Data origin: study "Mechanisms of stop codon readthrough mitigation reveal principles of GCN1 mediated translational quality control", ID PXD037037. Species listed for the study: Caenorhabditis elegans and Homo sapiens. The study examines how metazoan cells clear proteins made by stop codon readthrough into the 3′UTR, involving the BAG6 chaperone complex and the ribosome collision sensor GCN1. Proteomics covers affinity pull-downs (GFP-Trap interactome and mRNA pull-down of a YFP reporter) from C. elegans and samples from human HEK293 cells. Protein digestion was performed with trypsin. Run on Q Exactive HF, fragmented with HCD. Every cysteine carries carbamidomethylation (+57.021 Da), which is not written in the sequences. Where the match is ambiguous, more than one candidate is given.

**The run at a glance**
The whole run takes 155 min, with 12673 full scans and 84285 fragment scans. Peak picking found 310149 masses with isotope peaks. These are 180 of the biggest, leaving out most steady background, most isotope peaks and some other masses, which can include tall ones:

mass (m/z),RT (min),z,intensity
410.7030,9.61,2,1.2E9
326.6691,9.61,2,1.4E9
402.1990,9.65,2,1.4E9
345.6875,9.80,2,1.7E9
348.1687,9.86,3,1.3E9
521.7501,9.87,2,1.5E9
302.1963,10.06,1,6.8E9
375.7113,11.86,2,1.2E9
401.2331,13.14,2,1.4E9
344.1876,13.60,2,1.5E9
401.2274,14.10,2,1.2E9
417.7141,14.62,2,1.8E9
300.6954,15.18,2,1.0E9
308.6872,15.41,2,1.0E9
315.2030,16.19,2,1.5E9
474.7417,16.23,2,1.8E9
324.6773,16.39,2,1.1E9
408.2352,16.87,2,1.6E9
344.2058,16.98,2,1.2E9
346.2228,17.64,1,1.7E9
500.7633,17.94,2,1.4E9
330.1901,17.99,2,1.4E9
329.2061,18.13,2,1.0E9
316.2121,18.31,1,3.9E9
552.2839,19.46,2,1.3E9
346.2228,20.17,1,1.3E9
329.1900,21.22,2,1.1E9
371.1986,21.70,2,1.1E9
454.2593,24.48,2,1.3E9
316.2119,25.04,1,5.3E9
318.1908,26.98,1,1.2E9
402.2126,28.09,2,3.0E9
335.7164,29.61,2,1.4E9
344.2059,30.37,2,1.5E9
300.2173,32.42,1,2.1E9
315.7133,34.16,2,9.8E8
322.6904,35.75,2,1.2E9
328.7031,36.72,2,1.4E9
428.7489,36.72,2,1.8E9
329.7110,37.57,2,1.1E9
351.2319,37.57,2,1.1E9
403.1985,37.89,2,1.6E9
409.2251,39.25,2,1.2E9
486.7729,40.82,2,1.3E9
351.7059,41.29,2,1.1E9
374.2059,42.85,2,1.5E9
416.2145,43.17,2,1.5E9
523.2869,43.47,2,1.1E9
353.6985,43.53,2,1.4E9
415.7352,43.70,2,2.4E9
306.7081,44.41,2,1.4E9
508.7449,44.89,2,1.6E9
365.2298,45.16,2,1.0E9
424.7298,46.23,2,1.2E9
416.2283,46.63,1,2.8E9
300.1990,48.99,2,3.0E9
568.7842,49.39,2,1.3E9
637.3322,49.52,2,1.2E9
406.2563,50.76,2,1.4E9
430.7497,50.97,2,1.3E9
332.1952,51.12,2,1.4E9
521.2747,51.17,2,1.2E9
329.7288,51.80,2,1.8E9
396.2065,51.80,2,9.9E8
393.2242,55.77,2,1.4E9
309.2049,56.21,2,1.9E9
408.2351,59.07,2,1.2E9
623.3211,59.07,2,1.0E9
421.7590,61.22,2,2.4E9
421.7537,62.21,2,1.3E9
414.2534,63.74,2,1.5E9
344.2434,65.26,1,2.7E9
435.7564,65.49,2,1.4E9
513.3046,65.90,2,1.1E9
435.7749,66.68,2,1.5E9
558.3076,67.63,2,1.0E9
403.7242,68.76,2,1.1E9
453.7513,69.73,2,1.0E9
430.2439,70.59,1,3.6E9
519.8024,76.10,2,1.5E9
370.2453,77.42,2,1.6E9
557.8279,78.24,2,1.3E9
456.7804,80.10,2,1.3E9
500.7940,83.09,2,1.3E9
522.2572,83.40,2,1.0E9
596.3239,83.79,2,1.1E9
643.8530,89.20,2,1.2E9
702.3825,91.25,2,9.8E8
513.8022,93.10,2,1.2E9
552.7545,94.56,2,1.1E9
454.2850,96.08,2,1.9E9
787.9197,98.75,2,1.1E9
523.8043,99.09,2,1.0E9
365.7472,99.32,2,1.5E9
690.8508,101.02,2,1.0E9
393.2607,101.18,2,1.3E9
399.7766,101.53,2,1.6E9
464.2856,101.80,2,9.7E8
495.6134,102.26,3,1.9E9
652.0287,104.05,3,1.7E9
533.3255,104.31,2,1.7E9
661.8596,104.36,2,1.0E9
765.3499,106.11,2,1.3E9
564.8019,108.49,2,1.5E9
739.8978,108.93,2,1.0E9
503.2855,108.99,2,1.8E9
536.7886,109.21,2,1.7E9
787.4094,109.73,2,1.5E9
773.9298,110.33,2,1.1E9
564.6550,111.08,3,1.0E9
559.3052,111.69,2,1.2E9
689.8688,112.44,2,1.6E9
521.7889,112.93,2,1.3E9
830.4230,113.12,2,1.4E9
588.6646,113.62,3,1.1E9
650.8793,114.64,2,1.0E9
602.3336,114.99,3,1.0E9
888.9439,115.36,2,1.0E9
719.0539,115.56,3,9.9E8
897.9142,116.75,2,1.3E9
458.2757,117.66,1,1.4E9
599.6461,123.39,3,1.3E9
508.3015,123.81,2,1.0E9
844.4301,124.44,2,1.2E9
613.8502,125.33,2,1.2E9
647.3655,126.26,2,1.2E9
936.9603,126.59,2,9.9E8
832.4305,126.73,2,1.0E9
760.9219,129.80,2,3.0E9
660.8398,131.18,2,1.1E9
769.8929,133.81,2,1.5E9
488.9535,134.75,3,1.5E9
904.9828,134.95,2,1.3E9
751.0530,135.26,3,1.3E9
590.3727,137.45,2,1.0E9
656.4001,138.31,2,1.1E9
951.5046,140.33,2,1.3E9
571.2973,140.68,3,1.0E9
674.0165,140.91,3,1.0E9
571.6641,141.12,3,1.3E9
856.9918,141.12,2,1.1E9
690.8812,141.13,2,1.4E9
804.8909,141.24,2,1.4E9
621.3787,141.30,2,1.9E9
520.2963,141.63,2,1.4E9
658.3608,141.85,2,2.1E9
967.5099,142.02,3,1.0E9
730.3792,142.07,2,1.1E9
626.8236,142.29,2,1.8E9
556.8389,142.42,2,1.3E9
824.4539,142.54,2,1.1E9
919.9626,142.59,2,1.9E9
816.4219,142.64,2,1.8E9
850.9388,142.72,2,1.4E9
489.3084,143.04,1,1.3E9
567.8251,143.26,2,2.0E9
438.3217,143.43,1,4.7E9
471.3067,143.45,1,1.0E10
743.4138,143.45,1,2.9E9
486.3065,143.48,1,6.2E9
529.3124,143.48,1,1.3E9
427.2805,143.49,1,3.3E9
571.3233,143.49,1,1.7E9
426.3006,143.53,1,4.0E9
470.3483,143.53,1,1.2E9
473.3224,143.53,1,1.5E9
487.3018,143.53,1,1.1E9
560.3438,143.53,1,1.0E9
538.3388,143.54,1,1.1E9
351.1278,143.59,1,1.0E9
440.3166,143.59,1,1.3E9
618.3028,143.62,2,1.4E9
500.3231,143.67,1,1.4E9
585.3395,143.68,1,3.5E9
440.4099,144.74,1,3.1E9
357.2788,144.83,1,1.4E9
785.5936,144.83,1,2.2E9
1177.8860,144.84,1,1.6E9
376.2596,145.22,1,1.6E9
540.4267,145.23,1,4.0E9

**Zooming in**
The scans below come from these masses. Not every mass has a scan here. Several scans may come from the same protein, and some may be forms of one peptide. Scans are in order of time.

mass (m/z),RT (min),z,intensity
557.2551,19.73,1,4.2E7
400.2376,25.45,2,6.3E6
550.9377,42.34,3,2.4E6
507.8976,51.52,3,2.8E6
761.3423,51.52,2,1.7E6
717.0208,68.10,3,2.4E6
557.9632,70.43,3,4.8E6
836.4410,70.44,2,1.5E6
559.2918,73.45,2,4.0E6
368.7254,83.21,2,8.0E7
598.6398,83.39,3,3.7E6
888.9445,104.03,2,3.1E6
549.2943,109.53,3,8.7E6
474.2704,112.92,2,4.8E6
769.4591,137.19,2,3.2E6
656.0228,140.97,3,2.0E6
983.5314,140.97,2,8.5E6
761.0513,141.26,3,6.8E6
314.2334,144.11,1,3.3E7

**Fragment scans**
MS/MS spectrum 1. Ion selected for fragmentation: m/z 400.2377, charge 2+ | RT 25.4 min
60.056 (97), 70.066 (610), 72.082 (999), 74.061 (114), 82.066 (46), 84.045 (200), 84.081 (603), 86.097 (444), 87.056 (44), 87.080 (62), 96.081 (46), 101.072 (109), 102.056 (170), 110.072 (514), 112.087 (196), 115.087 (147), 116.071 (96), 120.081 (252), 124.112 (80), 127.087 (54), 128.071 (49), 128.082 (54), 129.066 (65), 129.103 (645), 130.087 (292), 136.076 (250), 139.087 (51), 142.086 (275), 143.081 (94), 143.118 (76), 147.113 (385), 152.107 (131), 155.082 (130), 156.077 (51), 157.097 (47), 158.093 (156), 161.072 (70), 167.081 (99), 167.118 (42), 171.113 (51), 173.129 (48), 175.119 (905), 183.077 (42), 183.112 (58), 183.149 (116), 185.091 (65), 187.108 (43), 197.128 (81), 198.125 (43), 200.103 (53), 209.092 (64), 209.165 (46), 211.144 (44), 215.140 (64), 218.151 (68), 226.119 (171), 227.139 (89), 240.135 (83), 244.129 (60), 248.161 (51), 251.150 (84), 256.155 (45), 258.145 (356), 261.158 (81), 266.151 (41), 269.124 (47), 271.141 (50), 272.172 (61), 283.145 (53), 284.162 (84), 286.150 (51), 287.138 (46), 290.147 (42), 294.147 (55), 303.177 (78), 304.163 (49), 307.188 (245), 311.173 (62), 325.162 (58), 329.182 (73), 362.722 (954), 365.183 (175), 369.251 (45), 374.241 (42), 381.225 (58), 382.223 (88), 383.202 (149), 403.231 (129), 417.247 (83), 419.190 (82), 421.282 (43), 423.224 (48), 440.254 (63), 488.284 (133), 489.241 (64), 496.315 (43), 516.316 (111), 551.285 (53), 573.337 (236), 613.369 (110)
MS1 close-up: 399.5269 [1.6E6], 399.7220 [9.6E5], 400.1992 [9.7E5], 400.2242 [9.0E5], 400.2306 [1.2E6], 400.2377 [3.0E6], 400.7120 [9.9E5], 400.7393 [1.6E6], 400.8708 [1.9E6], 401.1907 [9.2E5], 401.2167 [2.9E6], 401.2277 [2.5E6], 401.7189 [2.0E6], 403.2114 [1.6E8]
Top candidate: SVPIDIR
Probability correct: 85%
Other candidates: something unlisted, probability 15%
From: BPI2 domain-containing protein (CELE_F16H6.9, Q9XV92)
Ion assignments: imm. P at 70.07, imm. V at 72.08, imm. L/I at 86.10, imm. R-17 at 112.09, y1-17 at 158.09, y1 at 175.12, b2 at 187.11, b3-18 at 266.15, b3 at 284.16, y5^2 at 307.19, y3 at 403.23, y4 at 516.32, y5 at 613.37

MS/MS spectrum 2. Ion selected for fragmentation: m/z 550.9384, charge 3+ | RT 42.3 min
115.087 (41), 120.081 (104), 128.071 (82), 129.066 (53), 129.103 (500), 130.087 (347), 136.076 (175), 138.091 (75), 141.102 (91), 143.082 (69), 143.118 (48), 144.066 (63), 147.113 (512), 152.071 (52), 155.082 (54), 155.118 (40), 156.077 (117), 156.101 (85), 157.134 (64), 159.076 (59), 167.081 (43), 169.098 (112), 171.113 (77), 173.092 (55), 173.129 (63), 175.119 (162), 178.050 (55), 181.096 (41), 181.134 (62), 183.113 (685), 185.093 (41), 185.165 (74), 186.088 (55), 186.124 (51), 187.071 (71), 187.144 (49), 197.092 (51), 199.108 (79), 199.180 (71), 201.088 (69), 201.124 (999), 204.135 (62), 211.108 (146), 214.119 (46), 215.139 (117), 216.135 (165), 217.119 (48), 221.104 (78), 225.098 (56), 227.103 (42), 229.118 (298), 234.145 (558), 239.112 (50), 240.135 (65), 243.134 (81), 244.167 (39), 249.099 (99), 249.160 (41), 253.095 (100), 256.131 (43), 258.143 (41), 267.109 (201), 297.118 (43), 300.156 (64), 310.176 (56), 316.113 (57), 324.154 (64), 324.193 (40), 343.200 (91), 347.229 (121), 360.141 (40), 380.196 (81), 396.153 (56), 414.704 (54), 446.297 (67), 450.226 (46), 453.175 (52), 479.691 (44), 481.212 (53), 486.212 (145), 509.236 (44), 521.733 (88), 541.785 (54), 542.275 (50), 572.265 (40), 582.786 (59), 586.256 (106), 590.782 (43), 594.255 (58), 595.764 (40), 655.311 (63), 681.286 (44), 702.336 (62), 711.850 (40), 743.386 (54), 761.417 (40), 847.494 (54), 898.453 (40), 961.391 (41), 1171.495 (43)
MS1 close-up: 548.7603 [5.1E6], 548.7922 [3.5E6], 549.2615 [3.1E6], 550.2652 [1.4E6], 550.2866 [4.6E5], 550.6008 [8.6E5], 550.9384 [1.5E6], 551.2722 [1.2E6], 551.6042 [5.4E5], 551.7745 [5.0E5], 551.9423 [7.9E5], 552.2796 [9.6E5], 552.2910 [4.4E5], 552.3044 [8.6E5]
Top candidate: EVLEH[Oxidation]EHDAEVISK
Probability correct: 50%
Other candidates: EVLEHEH[Oxidation]DAEVISK, probability 20%; something unlisted, probability 30%
The peaks do not settle the modification site.
From: Probable mitochondrial pyruvate carrier 1 (mpc-1, Q21828), if the peptide is right
Ion assignments, taking the likeliest candidate: y1-18 at 129.10, y1-17 at 130.09, y1 at 147.11, a2 at 201.12, b2-18 at 211.11, y4-17^2 at 215.14, y2-18 at 216.14, y2-17 at 217.12, b2 at 229.12, y2 at 234.15, int AEV at 300.16, int DAE at 316.11, b3-18 at 324.19, y3 at 347.23, y4 at 446.30, int EHDA at 453.18, y10^2 at 590.78, b10-18^2 at 594.26, y11^2 at 655.31, y12^2 at 711.85, y7-18 at 743.39, y7 at 761.42, y8 at 898.45

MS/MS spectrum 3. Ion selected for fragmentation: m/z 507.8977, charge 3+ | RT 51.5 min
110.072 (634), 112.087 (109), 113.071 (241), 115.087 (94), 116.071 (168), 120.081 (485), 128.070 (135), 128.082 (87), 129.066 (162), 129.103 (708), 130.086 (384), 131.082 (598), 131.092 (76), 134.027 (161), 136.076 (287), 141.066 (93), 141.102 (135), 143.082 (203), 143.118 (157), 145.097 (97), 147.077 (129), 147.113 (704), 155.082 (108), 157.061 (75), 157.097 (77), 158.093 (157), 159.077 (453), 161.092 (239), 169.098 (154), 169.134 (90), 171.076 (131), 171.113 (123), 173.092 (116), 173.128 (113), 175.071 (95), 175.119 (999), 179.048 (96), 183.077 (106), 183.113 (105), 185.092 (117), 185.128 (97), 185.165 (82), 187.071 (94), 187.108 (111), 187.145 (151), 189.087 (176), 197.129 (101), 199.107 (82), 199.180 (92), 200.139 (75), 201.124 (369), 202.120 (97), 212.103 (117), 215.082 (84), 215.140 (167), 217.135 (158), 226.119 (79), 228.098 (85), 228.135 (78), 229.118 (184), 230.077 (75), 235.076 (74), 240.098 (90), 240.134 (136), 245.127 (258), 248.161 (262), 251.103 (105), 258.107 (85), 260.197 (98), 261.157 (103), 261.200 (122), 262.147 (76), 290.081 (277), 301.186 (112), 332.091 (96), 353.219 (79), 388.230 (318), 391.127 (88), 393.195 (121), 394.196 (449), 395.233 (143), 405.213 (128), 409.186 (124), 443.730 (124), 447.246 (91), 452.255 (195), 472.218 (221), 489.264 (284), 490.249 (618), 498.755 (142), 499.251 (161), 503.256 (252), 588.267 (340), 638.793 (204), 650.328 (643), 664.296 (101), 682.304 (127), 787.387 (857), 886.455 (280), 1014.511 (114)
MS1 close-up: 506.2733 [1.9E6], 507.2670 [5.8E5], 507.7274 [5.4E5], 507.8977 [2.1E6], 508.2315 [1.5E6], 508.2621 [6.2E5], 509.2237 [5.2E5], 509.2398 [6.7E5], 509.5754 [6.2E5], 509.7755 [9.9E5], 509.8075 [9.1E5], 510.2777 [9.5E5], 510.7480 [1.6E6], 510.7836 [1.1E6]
Top candidate: ASSTCQ[Deamidated]VHFDNVR
Probability correct: 98%
From: Short/branched chain specific acyl-CoA dehydrogenase, mitochondrial (acdh-1, H2KZG6)
Ion assignments: imm. H at 110.07, imm. R-17 at 112.09, imm. F at 120.08, a2 at 131.08, b2-18 at 141.07, y1-17 at 158.09, b2 at 159.08, y1 at 175.12, b3-18 at 228.10, y3 at 388.23, int TCQ[Deamidated] at 391.13, y6^2 at 394.20, y7^2 at 443.73, y8-18^2 at 499.25, y4 at 503.26, y9^2 at 588.27, y10^2 at 638.79, y5 at 650.33, y11^2 at 682.30, y6 at 787.39, y7 at 886.46

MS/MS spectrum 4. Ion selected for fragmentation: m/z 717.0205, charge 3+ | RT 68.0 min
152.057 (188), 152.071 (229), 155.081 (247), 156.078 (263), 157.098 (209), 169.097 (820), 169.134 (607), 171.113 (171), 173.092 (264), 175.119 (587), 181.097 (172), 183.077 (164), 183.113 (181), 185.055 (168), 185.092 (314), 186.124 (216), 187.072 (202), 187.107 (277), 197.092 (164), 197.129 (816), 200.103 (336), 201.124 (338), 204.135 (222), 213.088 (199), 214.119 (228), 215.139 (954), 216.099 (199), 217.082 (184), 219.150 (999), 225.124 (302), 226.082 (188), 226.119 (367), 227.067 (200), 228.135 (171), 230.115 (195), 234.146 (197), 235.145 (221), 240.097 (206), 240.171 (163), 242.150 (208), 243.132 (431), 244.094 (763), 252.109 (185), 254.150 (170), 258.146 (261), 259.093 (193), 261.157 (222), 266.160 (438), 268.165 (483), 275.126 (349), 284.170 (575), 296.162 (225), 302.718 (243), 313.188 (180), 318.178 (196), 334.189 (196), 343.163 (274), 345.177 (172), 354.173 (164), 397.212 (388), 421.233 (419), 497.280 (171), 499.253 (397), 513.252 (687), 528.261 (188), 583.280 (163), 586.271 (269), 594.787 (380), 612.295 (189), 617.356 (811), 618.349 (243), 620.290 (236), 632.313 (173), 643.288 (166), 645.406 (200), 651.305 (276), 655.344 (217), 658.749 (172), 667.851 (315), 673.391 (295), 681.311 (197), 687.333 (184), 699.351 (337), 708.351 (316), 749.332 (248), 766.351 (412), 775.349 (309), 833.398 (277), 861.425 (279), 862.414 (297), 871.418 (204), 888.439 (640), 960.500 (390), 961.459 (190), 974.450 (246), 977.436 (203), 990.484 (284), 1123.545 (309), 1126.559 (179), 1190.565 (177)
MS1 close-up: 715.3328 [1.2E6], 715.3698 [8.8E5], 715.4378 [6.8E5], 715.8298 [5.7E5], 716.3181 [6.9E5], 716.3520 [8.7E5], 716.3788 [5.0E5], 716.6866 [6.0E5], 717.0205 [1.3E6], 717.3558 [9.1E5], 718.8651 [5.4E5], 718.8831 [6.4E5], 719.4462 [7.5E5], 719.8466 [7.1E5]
Top candidate: FVNHNYLHYVEDPVHHK with an M+1 precursor
Probability correct: 99%
From: Probable mitochondrial pyruvate carrier 1 (mpc-1, Q21828)
Ion assignments: a2 at 219.15, y2-18 at 266.16, y2 at 284.17, int PVH at 334.19, y3 at 421.23, b8^2 at 513.25, int HNYL at 528.26, b9-17^2 at 586.27, b9^2 at 594.79, b5 at 612.30, y5 at 617.36, b12^2 at 766.35, b6 at 775.35, y7 at 861.43, b7-17 at 871.42, b7 at 888.44, y8 at 960.50, y9 at 1123.55

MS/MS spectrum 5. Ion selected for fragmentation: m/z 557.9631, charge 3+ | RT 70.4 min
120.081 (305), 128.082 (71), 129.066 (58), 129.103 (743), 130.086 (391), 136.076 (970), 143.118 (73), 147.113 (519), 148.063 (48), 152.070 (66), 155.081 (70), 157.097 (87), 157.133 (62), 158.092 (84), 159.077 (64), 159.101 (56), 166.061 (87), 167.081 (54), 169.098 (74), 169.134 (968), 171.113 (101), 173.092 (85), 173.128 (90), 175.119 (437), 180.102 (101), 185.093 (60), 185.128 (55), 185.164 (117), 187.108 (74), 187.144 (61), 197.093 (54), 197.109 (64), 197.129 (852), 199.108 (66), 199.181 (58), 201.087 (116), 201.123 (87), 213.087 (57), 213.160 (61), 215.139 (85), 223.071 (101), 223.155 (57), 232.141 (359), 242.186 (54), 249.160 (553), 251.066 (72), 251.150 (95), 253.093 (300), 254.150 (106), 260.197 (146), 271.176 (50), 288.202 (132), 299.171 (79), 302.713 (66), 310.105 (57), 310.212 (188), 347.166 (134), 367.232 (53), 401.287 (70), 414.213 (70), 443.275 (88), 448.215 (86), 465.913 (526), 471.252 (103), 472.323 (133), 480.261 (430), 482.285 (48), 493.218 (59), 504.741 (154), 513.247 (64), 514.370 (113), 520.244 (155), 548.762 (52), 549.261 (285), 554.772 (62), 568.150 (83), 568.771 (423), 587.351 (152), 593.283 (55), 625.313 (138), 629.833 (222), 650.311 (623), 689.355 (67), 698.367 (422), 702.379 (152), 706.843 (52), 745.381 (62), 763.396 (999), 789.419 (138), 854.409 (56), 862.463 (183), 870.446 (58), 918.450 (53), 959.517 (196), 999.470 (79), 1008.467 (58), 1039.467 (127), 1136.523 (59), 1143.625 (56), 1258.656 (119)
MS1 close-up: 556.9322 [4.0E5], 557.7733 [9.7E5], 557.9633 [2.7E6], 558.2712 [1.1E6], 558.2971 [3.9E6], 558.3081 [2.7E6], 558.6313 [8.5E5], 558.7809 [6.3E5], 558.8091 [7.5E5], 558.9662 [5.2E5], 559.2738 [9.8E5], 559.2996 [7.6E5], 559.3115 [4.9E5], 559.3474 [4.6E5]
Top candidate: YIHDEEERLVQLK
Probability correct: 99%
From: Prolyl 4-hydroxylase subunit alpha-1 (dpy-18, Q10576)
Ion assignments: y1-18 at 129.10, y1-17 at 130.09, imm. Y at 136.08, y1 at 147.11, y2-18 at 242.19, a2 at 249.16, y2 at 260.20, b3 at 414.21, y7^2 at 443.28, y11^3 at 465.91, b9^2 at 593.28, y10^2 at 629.83, y11-18^2 at 689.36, y11^2 at 698.37, b11^2 at 706.84, b12^2 at 763.40, y9 at 1143.63, y10 at 1258.66

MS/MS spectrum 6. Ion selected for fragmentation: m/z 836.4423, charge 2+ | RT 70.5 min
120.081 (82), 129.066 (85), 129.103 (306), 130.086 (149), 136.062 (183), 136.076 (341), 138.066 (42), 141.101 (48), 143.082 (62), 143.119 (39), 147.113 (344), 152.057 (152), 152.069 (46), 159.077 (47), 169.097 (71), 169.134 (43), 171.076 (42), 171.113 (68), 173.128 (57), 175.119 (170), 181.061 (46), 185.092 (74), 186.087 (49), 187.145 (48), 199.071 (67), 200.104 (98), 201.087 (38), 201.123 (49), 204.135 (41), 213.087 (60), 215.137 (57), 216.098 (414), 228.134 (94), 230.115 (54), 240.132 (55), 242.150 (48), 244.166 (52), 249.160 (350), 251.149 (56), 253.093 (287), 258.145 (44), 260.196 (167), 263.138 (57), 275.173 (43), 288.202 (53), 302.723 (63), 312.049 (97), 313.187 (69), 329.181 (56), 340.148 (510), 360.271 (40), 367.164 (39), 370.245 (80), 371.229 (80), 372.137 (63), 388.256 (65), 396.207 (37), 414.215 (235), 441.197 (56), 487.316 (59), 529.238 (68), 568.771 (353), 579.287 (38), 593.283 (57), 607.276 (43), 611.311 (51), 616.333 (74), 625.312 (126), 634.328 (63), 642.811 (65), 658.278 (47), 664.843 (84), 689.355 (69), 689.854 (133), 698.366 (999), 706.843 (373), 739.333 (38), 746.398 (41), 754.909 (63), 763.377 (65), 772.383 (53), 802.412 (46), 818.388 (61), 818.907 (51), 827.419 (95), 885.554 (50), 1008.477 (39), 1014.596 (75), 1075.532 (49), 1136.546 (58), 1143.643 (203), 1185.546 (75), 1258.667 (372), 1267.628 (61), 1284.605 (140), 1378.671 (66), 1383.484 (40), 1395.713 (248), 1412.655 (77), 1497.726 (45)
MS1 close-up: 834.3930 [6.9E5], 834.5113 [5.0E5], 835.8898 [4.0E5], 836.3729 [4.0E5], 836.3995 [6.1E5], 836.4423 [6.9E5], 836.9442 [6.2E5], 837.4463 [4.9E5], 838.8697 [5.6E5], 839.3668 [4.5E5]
Same neutral mass as scan 5, in a different charge state and at about the same time. Shared peaks include scan 5's b3, b9^2, b11^2, y1, y2, y9, y10 and y11^2.
Top candidate: YIHDEEERLVQLK
Probability correct: 99%
From: Prolyl 4-hydroxylase subunit alpha-1 (dpy-18, Q10576)
Ion assignments: y1-18 at 129.10, y1-17 at 130.09, imm. Y at 136.08, y1 at 147.11, int VQ at 228.13, int QL at 242.15, a2 at 249.16, int IH at 251.15, int HD at 253.09, y2 at 260.20, y6-17^2 at 370.25, y3-17 at 371.23, y3 at 388.26, b3-18 at 396.21, b3 at 414.22, y4 at 487.32, b4 at 529.24, b9^2 at 593.28, b10^2 at 642.81, b5 at 658.28, y11-18^2 at 689.36, y11-17^2 at 689.85, y11^2 at 698.37, b11^2 at 706.84, y12-17^2 at 746.40, y12^2 at 754.91, b12^2 at 763.38, prec-18^2 at 827.42, y7 at 885.55, y8 at 1014.60, y9 at 1143.64, b9 at 1185.55, y10 at 1258.67, b10 at 1284.61, y11-17 at 1378.67, y11 at 1395.71, b11 at 1412.66

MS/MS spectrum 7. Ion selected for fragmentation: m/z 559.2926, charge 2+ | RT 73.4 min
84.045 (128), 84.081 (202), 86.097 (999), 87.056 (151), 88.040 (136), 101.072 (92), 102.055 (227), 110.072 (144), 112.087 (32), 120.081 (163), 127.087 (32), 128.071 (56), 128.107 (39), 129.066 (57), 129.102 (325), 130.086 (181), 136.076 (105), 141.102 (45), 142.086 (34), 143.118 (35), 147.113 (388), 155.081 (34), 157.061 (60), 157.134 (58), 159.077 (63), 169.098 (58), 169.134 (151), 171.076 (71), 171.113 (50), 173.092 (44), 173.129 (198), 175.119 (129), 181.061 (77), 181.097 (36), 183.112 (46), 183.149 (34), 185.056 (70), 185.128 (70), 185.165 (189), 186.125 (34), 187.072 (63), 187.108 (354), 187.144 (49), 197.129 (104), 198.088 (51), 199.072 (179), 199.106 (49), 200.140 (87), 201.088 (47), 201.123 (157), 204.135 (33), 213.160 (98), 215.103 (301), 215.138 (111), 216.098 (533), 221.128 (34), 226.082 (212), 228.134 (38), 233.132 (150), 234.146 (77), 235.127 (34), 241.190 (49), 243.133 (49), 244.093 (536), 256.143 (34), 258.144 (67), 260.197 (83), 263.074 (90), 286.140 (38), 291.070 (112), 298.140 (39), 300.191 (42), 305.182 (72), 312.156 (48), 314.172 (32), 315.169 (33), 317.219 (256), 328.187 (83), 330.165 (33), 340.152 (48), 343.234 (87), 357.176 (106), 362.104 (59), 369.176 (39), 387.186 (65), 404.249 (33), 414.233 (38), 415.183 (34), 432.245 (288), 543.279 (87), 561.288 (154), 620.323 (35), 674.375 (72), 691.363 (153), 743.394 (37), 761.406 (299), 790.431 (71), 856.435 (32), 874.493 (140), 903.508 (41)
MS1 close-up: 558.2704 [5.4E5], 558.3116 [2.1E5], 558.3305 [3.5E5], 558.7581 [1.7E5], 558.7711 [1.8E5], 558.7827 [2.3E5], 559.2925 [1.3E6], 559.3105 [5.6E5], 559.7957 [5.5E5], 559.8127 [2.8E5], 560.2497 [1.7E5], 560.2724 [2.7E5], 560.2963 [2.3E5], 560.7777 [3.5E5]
Top candidate: NEISIEN[Deamidated]GLK
Probability correct: 99%
From: Prolyl 4-hydroxylase subunit alpha-1 (dpy-18, Q10576)
Ion assignments: imm. E-18 at 84.05, imm. K-17 at 84.08, imm. L/I at 86.10, a1 at 87.06, imm. E at 102.06, y1-18 at 129.10, y1-17 at 130.09, int GL-28 at 143.12, y1 at 147.11, int GL at 171.11, int IS-28 at 173.13, int IS-18 at 183.11, int IS at 201.12, int EI-28 at 215.14, a2 at 216.10, b2-18 at 226.08, int EI at 243.13, b2 at 244.09, y2 at 260.20, int N[Deamidated]GL at 286.14, y3-17 at 300.19, int EIS-18 at 312.16, y3 at 317.22, int EIS at 330.17, b3-17 at 340.15, b3 at 357.18, y4-18 at 414.23, int IEN[Deamidated]G at 415.18, y4 at 432.25, y5-18 at 543.28, y5 at 561.29, y6 at 674.38, y7-18 at 743.39, y7 at 761.41, y8 at 874.49

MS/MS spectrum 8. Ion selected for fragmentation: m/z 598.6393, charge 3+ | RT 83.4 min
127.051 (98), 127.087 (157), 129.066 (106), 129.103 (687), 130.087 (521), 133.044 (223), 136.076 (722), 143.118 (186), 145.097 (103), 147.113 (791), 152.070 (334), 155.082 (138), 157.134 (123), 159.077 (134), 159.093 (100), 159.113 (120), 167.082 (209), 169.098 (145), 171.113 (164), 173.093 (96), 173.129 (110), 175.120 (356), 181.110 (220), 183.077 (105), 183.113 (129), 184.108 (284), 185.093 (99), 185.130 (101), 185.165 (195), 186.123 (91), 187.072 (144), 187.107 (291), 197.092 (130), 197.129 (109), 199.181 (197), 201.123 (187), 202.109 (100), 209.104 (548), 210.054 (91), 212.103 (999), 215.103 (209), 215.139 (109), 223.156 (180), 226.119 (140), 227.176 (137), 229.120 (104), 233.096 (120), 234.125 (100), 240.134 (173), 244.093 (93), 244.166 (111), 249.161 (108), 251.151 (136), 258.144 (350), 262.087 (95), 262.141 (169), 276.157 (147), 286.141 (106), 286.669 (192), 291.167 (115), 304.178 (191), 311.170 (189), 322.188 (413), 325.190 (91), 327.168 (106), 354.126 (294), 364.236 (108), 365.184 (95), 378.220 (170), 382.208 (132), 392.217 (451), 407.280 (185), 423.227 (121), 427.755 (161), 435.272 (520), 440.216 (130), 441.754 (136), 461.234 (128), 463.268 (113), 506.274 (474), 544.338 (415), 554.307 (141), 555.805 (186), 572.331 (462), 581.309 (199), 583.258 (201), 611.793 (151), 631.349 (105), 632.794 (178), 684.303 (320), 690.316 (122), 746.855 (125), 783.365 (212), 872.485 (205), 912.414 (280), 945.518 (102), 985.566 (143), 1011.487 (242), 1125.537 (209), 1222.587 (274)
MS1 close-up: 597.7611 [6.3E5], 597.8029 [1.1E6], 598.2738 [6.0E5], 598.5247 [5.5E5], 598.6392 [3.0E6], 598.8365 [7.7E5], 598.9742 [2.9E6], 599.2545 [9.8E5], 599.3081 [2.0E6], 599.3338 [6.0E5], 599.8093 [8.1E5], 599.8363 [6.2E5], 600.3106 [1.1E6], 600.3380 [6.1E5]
Top candidate: HALLHPNVEVTCFEK
Probability correct: 99%
From: Flavin-containing monooxygenase (fmo-5, G5ED43)
Ion assignments: y1-18 at 129.10, y1-17 at 130.09, imm. C(cam) at 133.04, y1 at 147.11, a2 at 181.11, b2 at 209.10, y2-18 at 258.14, y2 at 276.16, b5^2 at 286.67, b3-18 at 304.18, int PNV at 311.17, b3 at 322.19, int LLH at 364.24, b7^2 at 392.22, a4 at 407.28, y3 at 423.23, b4 at 435.27, int PNVE at 440.22, b8^2 at 441.75, b9^2 at 506.27, a5 at 544.34, b10^2 at 555.81, b5 at 572.33, y4 at 583.26, y10^2 at 611.79, y5 at 684.30, y6 at 783.37, y7 at 912.41, y8 at 1011.49, y9 at 1125.54, y10 at 1222.59

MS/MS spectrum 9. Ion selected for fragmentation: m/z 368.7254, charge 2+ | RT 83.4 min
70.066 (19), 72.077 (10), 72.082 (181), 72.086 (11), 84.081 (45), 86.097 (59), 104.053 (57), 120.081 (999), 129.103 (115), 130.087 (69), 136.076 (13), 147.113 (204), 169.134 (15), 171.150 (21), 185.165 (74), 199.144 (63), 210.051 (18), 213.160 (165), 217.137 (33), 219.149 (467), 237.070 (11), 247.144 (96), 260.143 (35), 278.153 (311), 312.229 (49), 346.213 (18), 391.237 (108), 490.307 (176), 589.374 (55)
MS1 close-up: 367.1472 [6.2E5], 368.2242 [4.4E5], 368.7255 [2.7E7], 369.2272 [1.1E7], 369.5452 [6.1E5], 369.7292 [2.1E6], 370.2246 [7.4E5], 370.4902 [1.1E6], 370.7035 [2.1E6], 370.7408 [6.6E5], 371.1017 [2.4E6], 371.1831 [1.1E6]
Top candidate: no reliable match

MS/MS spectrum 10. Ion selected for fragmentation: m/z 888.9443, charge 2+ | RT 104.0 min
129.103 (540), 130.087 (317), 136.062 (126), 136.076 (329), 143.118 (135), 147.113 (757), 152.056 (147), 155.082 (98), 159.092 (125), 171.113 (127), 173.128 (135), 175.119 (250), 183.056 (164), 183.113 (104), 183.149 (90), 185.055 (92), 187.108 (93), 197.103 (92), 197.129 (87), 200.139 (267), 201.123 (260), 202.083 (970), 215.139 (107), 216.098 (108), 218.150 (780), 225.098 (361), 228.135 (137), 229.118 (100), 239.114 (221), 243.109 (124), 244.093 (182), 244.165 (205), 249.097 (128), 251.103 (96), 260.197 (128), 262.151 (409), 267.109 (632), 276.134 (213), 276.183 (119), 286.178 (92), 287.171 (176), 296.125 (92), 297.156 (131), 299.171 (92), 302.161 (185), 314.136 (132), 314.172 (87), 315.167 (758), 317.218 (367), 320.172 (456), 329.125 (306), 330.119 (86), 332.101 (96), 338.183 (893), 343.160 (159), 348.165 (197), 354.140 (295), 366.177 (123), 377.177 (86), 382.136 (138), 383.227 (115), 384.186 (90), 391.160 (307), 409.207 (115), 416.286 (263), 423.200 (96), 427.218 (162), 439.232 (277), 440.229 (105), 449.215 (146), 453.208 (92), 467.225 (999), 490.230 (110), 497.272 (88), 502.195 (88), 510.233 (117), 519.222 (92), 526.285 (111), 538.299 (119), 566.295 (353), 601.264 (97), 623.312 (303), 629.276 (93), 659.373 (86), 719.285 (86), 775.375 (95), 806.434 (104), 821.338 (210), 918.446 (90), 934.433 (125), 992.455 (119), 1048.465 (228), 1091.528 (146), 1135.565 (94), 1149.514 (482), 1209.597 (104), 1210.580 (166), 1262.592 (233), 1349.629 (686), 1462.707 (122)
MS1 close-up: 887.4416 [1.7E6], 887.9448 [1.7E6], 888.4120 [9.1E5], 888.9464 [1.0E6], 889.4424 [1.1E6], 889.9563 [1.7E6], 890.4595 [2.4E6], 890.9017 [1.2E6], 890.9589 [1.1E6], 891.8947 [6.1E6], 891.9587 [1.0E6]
Top candidate: SNLISITNIQNSDDSR
Probability correct: 99%
From: Probable 3',5'-cyclic-AMP phosphodiesterase pde-4 (pde-4, Q22000)
Ion assignments: y1 at 175.12, b2-17 at 185.06, b2 at 202.08, y2 at 262.15, a3 at 287.17, b3-18 at 297.16, b3 at 315.17, y3 at 377.18, b5-18 at 497.27, y7 at 821.34, y8 at 934.43, y9 at 1048.47, y10 at 1149.51, y11 at 1262.59, y12 at 1349.63, y13 at 1462.71

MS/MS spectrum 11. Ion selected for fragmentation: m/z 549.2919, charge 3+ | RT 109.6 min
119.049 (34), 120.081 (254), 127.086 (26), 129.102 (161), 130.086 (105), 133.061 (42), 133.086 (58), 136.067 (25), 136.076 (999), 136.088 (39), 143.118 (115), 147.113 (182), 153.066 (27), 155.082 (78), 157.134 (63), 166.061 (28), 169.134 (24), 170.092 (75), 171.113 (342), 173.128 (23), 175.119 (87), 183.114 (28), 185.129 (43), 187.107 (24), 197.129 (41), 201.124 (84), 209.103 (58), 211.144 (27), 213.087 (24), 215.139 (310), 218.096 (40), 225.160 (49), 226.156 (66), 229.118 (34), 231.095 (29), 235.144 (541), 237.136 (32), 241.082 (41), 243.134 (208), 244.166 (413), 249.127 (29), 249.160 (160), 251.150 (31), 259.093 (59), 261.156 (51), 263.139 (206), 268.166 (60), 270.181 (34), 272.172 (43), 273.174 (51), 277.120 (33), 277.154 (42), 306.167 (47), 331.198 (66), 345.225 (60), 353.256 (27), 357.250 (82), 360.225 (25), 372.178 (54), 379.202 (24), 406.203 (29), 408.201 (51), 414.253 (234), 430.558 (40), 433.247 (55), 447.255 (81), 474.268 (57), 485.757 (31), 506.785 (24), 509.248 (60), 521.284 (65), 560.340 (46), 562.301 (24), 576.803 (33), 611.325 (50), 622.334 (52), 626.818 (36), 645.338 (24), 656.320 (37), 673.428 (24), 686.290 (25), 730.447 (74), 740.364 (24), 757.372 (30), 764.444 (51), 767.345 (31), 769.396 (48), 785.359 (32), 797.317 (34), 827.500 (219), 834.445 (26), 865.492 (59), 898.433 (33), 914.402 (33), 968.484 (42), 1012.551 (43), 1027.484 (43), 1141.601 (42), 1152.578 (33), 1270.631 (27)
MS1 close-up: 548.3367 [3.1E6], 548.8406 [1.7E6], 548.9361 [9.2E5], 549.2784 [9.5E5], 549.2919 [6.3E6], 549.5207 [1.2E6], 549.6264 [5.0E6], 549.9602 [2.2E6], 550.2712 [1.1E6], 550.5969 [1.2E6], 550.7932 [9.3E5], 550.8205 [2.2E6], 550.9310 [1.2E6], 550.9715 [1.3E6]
Top candidate: VYLEEFTGNHVLPK
Probability correct: 99%
From: Flavin-containing monooxygenase (fmo-1, G5EDP6)
Ion assignments: imm. F at 120.08, y1-18 at 129.10, y1-17 at 130.09, imm. Y at 136.08, y1 at 147.11, y2-18 at 226.16, a2 at 235.14, y2 at 244.17, b2 at 263.14, y3 at 357.25, int LEE at 372.18, int GNHV at 408.20, y8^2 at 433.25, y9^2 at 506.79, y10-18^2 at 562.30, y11-18^2 at 626.82, y7 at 764.44, y8 at 865.49, y9 at 1012.55, y10 at 1141.60, y11 at 1270.63

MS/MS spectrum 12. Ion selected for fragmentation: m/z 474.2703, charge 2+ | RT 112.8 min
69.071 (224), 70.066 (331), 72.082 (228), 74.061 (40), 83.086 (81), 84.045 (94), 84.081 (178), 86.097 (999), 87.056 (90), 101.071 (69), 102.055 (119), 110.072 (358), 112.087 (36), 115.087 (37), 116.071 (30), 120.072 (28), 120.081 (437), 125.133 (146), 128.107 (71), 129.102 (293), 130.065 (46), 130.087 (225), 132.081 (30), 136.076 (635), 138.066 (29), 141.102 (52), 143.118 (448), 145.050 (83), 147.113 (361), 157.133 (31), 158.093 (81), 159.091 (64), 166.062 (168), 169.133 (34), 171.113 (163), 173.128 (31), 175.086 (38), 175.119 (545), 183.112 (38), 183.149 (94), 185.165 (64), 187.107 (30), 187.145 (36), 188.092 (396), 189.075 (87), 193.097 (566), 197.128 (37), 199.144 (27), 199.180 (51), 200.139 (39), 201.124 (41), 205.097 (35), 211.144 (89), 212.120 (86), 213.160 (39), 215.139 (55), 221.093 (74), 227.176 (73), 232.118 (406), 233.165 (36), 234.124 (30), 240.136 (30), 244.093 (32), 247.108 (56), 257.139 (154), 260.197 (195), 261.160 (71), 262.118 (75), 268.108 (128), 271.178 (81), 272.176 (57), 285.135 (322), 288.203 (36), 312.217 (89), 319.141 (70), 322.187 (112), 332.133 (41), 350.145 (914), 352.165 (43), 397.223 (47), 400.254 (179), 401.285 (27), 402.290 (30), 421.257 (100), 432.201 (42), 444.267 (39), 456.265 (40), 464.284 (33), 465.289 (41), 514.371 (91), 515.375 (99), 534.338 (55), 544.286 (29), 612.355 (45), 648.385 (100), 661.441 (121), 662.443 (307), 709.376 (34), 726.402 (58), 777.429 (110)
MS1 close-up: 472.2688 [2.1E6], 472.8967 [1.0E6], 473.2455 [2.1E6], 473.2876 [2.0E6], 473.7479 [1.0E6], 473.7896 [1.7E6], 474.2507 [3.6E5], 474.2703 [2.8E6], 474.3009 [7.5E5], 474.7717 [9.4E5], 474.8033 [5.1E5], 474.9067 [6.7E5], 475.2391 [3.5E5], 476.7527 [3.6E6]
Top candidate: GLENLVFR
Probability correct: 99%
From: DUF1248 domain-containing protein (CELE_ZK1248.5, Q23414)
Ion assignments: imm. V at 72.08, imm. E-18 at 84.05, imm. L/I at 86.10, imm. N at 87.06, imm. E at 102.06, imm. R-17 at 112.09, imm. F at 120.08, a2 at 143.12, y1-17 at 158.09, b2 at 171.11, y1 at 175.12, y2 at 322.19, y3 at 421.26, y4 at 534.34, y5 at 648.39, y6 at 777.43
Looks chimeric with: FHFLIIR (2+, m/z 473.29): b2 at 285.14, y2 at 288.20, y3 at 401.29, b3 at 432.20, y4 at 514.37, y5 at 661.44

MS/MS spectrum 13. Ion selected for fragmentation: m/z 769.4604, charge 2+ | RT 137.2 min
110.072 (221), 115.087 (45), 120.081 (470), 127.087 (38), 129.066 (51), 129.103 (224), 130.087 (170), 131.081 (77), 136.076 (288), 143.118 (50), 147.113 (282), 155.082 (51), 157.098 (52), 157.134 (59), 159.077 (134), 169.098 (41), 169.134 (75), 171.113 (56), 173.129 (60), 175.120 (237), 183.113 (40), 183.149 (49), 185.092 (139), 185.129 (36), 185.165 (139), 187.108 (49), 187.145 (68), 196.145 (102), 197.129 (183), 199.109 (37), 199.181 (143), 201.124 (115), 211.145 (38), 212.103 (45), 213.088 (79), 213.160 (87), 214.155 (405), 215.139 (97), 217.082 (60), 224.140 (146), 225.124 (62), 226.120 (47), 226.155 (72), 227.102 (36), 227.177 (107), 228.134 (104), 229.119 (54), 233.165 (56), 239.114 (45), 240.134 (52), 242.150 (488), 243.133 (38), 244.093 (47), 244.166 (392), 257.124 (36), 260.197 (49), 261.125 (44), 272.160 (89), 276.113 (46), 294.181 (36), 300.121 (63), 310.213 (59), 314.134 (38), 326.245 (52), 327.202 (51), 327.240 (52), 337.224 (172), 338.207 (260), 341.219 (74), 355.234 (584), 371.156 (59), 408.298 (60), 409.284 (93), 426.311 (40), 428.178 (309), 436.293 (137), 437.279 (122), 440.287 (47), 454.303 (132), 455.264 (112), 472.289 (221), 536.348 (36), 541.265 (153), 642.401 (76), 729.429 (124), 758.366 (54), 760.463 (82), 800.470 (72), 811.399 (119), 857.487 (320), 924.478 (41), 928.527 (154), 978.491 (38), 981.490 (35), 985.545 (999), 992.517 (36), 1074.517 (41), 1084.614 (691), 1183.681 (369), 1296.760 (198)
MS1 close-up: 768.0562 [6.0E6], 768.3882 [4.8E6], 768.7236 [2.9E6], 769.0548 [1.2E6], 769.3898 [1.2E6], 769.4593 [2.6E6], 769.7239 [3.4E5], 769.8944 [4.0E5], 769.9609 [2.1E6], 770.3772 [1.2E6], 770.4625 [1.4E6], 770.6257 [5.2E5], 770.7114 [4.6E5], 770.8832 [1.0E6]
Top candidate: QLLVVGAGASGLPSIR
Probability correct: 99%
From: Flavin-containing monooxygenase (fmo-5, G5ED43)
Ion assignments: int GA at 129.07, int VG-28 at 129.10, int AS-28 at 131.08, int GL-28 at 143.12, int VG at 157.10, int AS at 159.08, int GL at 171.11, int SI-28 at 173.13, y1 at 175.12, int SI-18 at 183.11, int LP-28 at 183.15, int PS at 185.09, int LV-28 at 185.17, int LL-28 at 199.18, int SI at 201.12, int LP at 211.15, int LV at 213.16, a2 at 214.16, b2-18 at 224.14, b2-17 at 225.12, int LL at 227.18, int VGA at 228.13, b2 at 242.15, int GAGA at 257.12, int LLV at 326.25, int VVGA at 327.20, a3 at 327.24, b3-18 at 337.22, b3-17 at 338.21, b3 at 355.23, a4 at 426.31, b4-18 at 436.29, b4-17 at 437.28, b4 at 454.30, y4-17 at 455.26, y4 at 472.29, b5-17 at 536.35, y6 at 642.40, y7 at 729.43, prec-18^2 at 760.46, y8 at 800.47, y9 at 857.49, y10 at 928.53, y11 at 985.55, y12 at 1084.61, y13 at 1183.68, y14 at 1296.76

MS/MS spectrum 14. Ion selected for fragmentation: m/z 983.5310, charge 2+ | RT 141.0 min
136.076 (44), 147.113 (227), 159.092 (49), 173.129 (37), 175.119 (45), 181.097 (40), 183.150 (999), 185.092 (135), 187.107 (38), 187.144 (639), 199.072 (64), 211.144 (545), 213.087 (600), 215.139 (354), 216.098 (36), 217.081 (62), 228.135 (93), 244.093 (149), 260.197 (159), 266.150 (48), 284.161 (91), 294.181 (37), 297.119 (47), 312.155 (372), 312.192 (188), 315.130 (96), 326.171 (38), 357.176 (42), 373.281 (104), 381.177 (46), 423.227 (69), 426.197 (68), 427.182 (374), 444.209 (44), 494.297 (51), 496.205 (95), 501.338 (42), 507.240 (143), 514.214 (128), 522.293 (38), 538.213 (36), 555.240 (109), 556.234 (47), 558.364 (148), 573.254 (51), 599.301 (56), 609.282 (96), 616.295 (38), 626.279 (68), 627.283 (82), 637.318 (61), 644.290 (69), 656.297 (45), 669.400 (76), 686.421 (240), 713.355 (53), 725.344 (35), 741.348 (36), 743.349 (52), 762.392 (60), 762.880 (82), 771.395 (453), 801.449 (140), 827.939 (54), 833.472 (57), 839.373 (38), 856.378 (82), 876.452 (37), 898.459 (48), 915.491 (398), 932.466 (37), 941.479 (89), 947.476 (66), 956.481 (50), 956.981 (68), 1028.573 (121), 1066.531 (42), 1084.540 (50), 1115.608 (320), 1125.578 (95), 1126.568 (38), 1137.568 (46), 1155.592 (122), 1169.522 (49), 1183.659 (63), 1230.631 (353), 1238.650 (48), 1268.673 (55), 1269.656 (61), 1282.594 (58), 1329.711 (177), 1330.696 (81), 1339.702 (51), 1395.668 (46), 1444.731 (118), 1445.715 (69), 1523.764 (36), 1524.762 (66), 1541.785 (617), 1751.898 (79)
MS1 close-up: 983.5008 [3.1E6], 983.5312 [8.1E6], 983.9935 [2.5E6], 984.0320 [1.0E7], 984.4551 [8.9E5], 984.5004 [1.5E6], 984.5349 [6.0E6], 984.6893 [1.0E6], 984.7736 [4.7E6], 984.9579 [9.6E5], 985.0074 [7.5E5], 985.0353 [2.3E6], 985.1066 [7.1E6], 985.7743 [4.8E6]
Top candidate: TIPLPDVDSINDQGQLLK
Probability correct: 99%
From: Troponin I 3 (tni-3, Q9XUN9)
Ion assignments: y1 at 147.11, int IP-28 at 183.15, int PD-28 at 185.09, a2 at 187.14, int IP at 211.14, int PD at 213.09, b2 at 215.14, int DQ-28 at 216.10, int IN at 228.14, int DQ at 244.09, y2 at 260.20, b3-18 at 294.18, int PDV at 312.16, b3 at 312.19, int LPD at 326.17, y3 at 373.28, int PLPD at 423.23, int PDVD at 427.18, y4 at 501.34, int PDVDS at 514.21, int PLPDV at 522.29, y5 at 558.36, int PLPDVD at 637.32, y6-17 at 669.40, y6 at 686.42, y14-18^2 at 762.39, y14-17^2 at 762.88, y14^2 at 771.40, y7 at 801.45, y15^2 at 827.94, y8-17 at 898.46, y8 at 915.49, y9 at 1028.57, y10 at 1115.61, y11 at 1230.63, y12 at 1329.71, y13 at 1444.73, y14-18 at 1523.76, y14-17 at 1524.76, y14 at 1541.79

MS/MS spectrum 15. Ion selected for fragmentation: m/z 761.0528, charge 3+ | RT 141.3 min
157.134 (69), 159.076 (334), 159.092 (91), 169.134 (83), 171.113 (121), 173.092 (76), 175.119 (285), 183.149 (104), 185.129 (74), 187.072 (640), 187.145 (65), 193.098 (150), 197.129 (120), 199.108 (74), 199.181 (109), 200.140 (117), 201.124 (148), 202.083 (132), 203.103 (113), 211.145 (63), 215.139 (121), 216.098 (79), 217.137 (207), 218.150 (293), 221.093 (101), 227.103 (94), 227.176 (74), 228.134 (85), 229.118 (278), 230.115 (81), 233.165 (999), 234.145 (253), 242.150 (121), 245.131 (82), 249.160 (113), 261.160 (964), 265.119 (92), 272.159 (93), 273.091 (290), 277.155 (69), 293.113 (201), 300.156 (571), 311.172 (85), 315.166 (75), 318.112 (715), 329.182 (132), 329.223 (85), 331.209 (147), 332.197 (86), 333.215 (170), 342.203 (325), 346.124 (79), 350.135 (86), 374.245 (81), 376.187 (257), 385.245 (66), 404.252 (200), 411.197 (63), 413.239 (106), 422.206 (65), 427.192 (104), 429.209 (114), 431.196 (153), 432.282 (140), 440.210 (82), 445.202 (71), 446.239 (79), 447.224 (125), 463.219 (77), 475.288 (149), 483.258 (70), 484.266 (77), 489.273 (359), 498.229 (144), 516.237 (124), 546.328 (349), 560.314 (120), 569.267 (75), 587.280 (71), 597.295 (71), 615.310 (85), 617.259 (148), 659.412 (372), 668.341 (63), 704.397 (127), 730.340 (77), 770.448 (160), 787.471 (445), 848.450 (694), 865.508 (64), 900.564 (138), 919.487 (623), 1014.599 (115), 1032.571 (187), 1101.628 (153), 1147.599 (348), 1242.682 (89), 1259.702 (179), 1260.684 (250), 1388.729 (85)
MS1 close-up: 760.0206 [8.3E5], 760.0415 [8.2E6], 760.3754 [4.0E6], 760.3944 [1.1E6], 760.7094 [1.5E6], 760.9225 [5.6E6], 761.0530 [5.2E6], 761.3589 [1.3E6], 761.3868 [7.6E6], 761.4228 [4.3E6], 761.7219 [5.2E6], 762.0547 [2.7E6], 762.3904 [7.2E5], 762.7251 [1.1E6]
Top candidate: DAMIGEIYEGTSNIQLNTIAK
Probability correct: 99%
From: Short/branched chain specific acyl-CoA dehydrogenase, mitochondrial (acdh-1, H2KZG6)
Ion assignments: a2 at 159.08, b2 at 187.07, y2-18 at 200.14, y2-17 at 201.12, y2 at 218.15, int IGE at 300.16, int LNT-18 at 311.17, int SNI at 315.17, b3 at 318.11, int LNT at 329.18, int YEG at 350.14, int IGEI at 413.24, b4 at 431.20, y4 at 432.28, int GEIY at 463.22, y5 at 546.33, b6 at 617.26, y6 at 659.41, b7 at 730.34, y7-17 at 770.45, y7 at 787.47, y8 at 900.56, y9 at 1014.60, y10 at 1101.63, y12-17 at 1242.68, y12 at 1259.70, y13 at 1388.73

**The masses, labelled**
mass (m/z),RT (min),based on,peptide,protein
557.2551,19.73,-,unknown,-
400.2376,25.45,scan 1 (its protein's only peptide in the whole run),SVPIDIR,BPI2 domain-containing protein (Q9XV92) (rests on one peptide)
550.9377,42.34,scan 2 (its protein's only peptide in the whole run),EVLEH[Oxidation]EHDAEVISK (only a guess),"mpc-1, if the peptide is right (rests on one peptide)"
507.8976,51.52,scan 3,ASSTCQ[Deamidated]VHFDNVR,acdh-1
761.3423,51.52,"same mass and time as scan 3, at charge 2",ASSTCQ[Deamidated]VHFDNVR,acdh-1
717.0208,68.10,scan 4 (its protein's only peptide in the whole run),FVNHNYLHYVEDPVHHK with an M+1 precursor,mpc-1 (rests on one peptide)
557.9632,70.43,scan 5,YIHDEEERLVQLK,dpy-18
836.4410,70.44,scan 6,YIHDEEERLVQLK,dpy-18
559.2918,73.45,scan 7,NEISIEN[Deamidated]GLK,dpy-18
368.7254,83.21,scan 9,unknown,-
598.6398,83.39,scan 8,HALLHPNVEVTCFEK,fmo-5
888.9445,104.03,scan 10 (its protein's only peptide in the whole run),SNLISITNIQNSDDSR,pde-4 (rests on one peptide)
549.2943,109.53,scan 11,VYLEEFTGNHVLPK,fmo-1
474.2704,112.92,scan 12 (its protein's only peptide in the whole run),GLENLVFR,DUF1248 domain-containing protein (Q23414) (rests on one peptide)
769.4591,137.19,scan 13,QLLVVGAGASGLPSIR,fmo-5
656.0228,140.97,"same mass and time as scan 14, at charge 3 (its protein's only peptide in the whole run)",TIPLPDVDSINDQGQLLK,tni-3 (rests on one peptide)
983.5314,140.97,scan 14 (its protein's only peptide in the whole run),TIPLPDVDSINDQGQLLK,tni-3 (rests on one peptide)
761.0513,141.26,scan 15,DAMIGEIYEGTSNIQLNTIAK,acdh-1
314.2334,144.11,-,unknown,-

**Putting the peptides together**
- Scans 3 and 15: 2 peptides of Short/branched chain specific acyl-CoA dehydrogenase, mitochondrial (acdh-1, H2KZG6). These scans cover residues 248-260 and 397-417 of its 427 residues.
- Scans 5, 6 and 7: 2 peptides of Prolyl 4-hydroxylase subunit alpha-1 (dpy-18, Q10576). These scans cover residues 42-54 and 64-73 of its 559 residues.
- Scans 8 and 13: 2 peptides of Flavin-containing monooxygenase (fmo-5, G5ED43). These scans cover residues 6-36 of its 518 residues.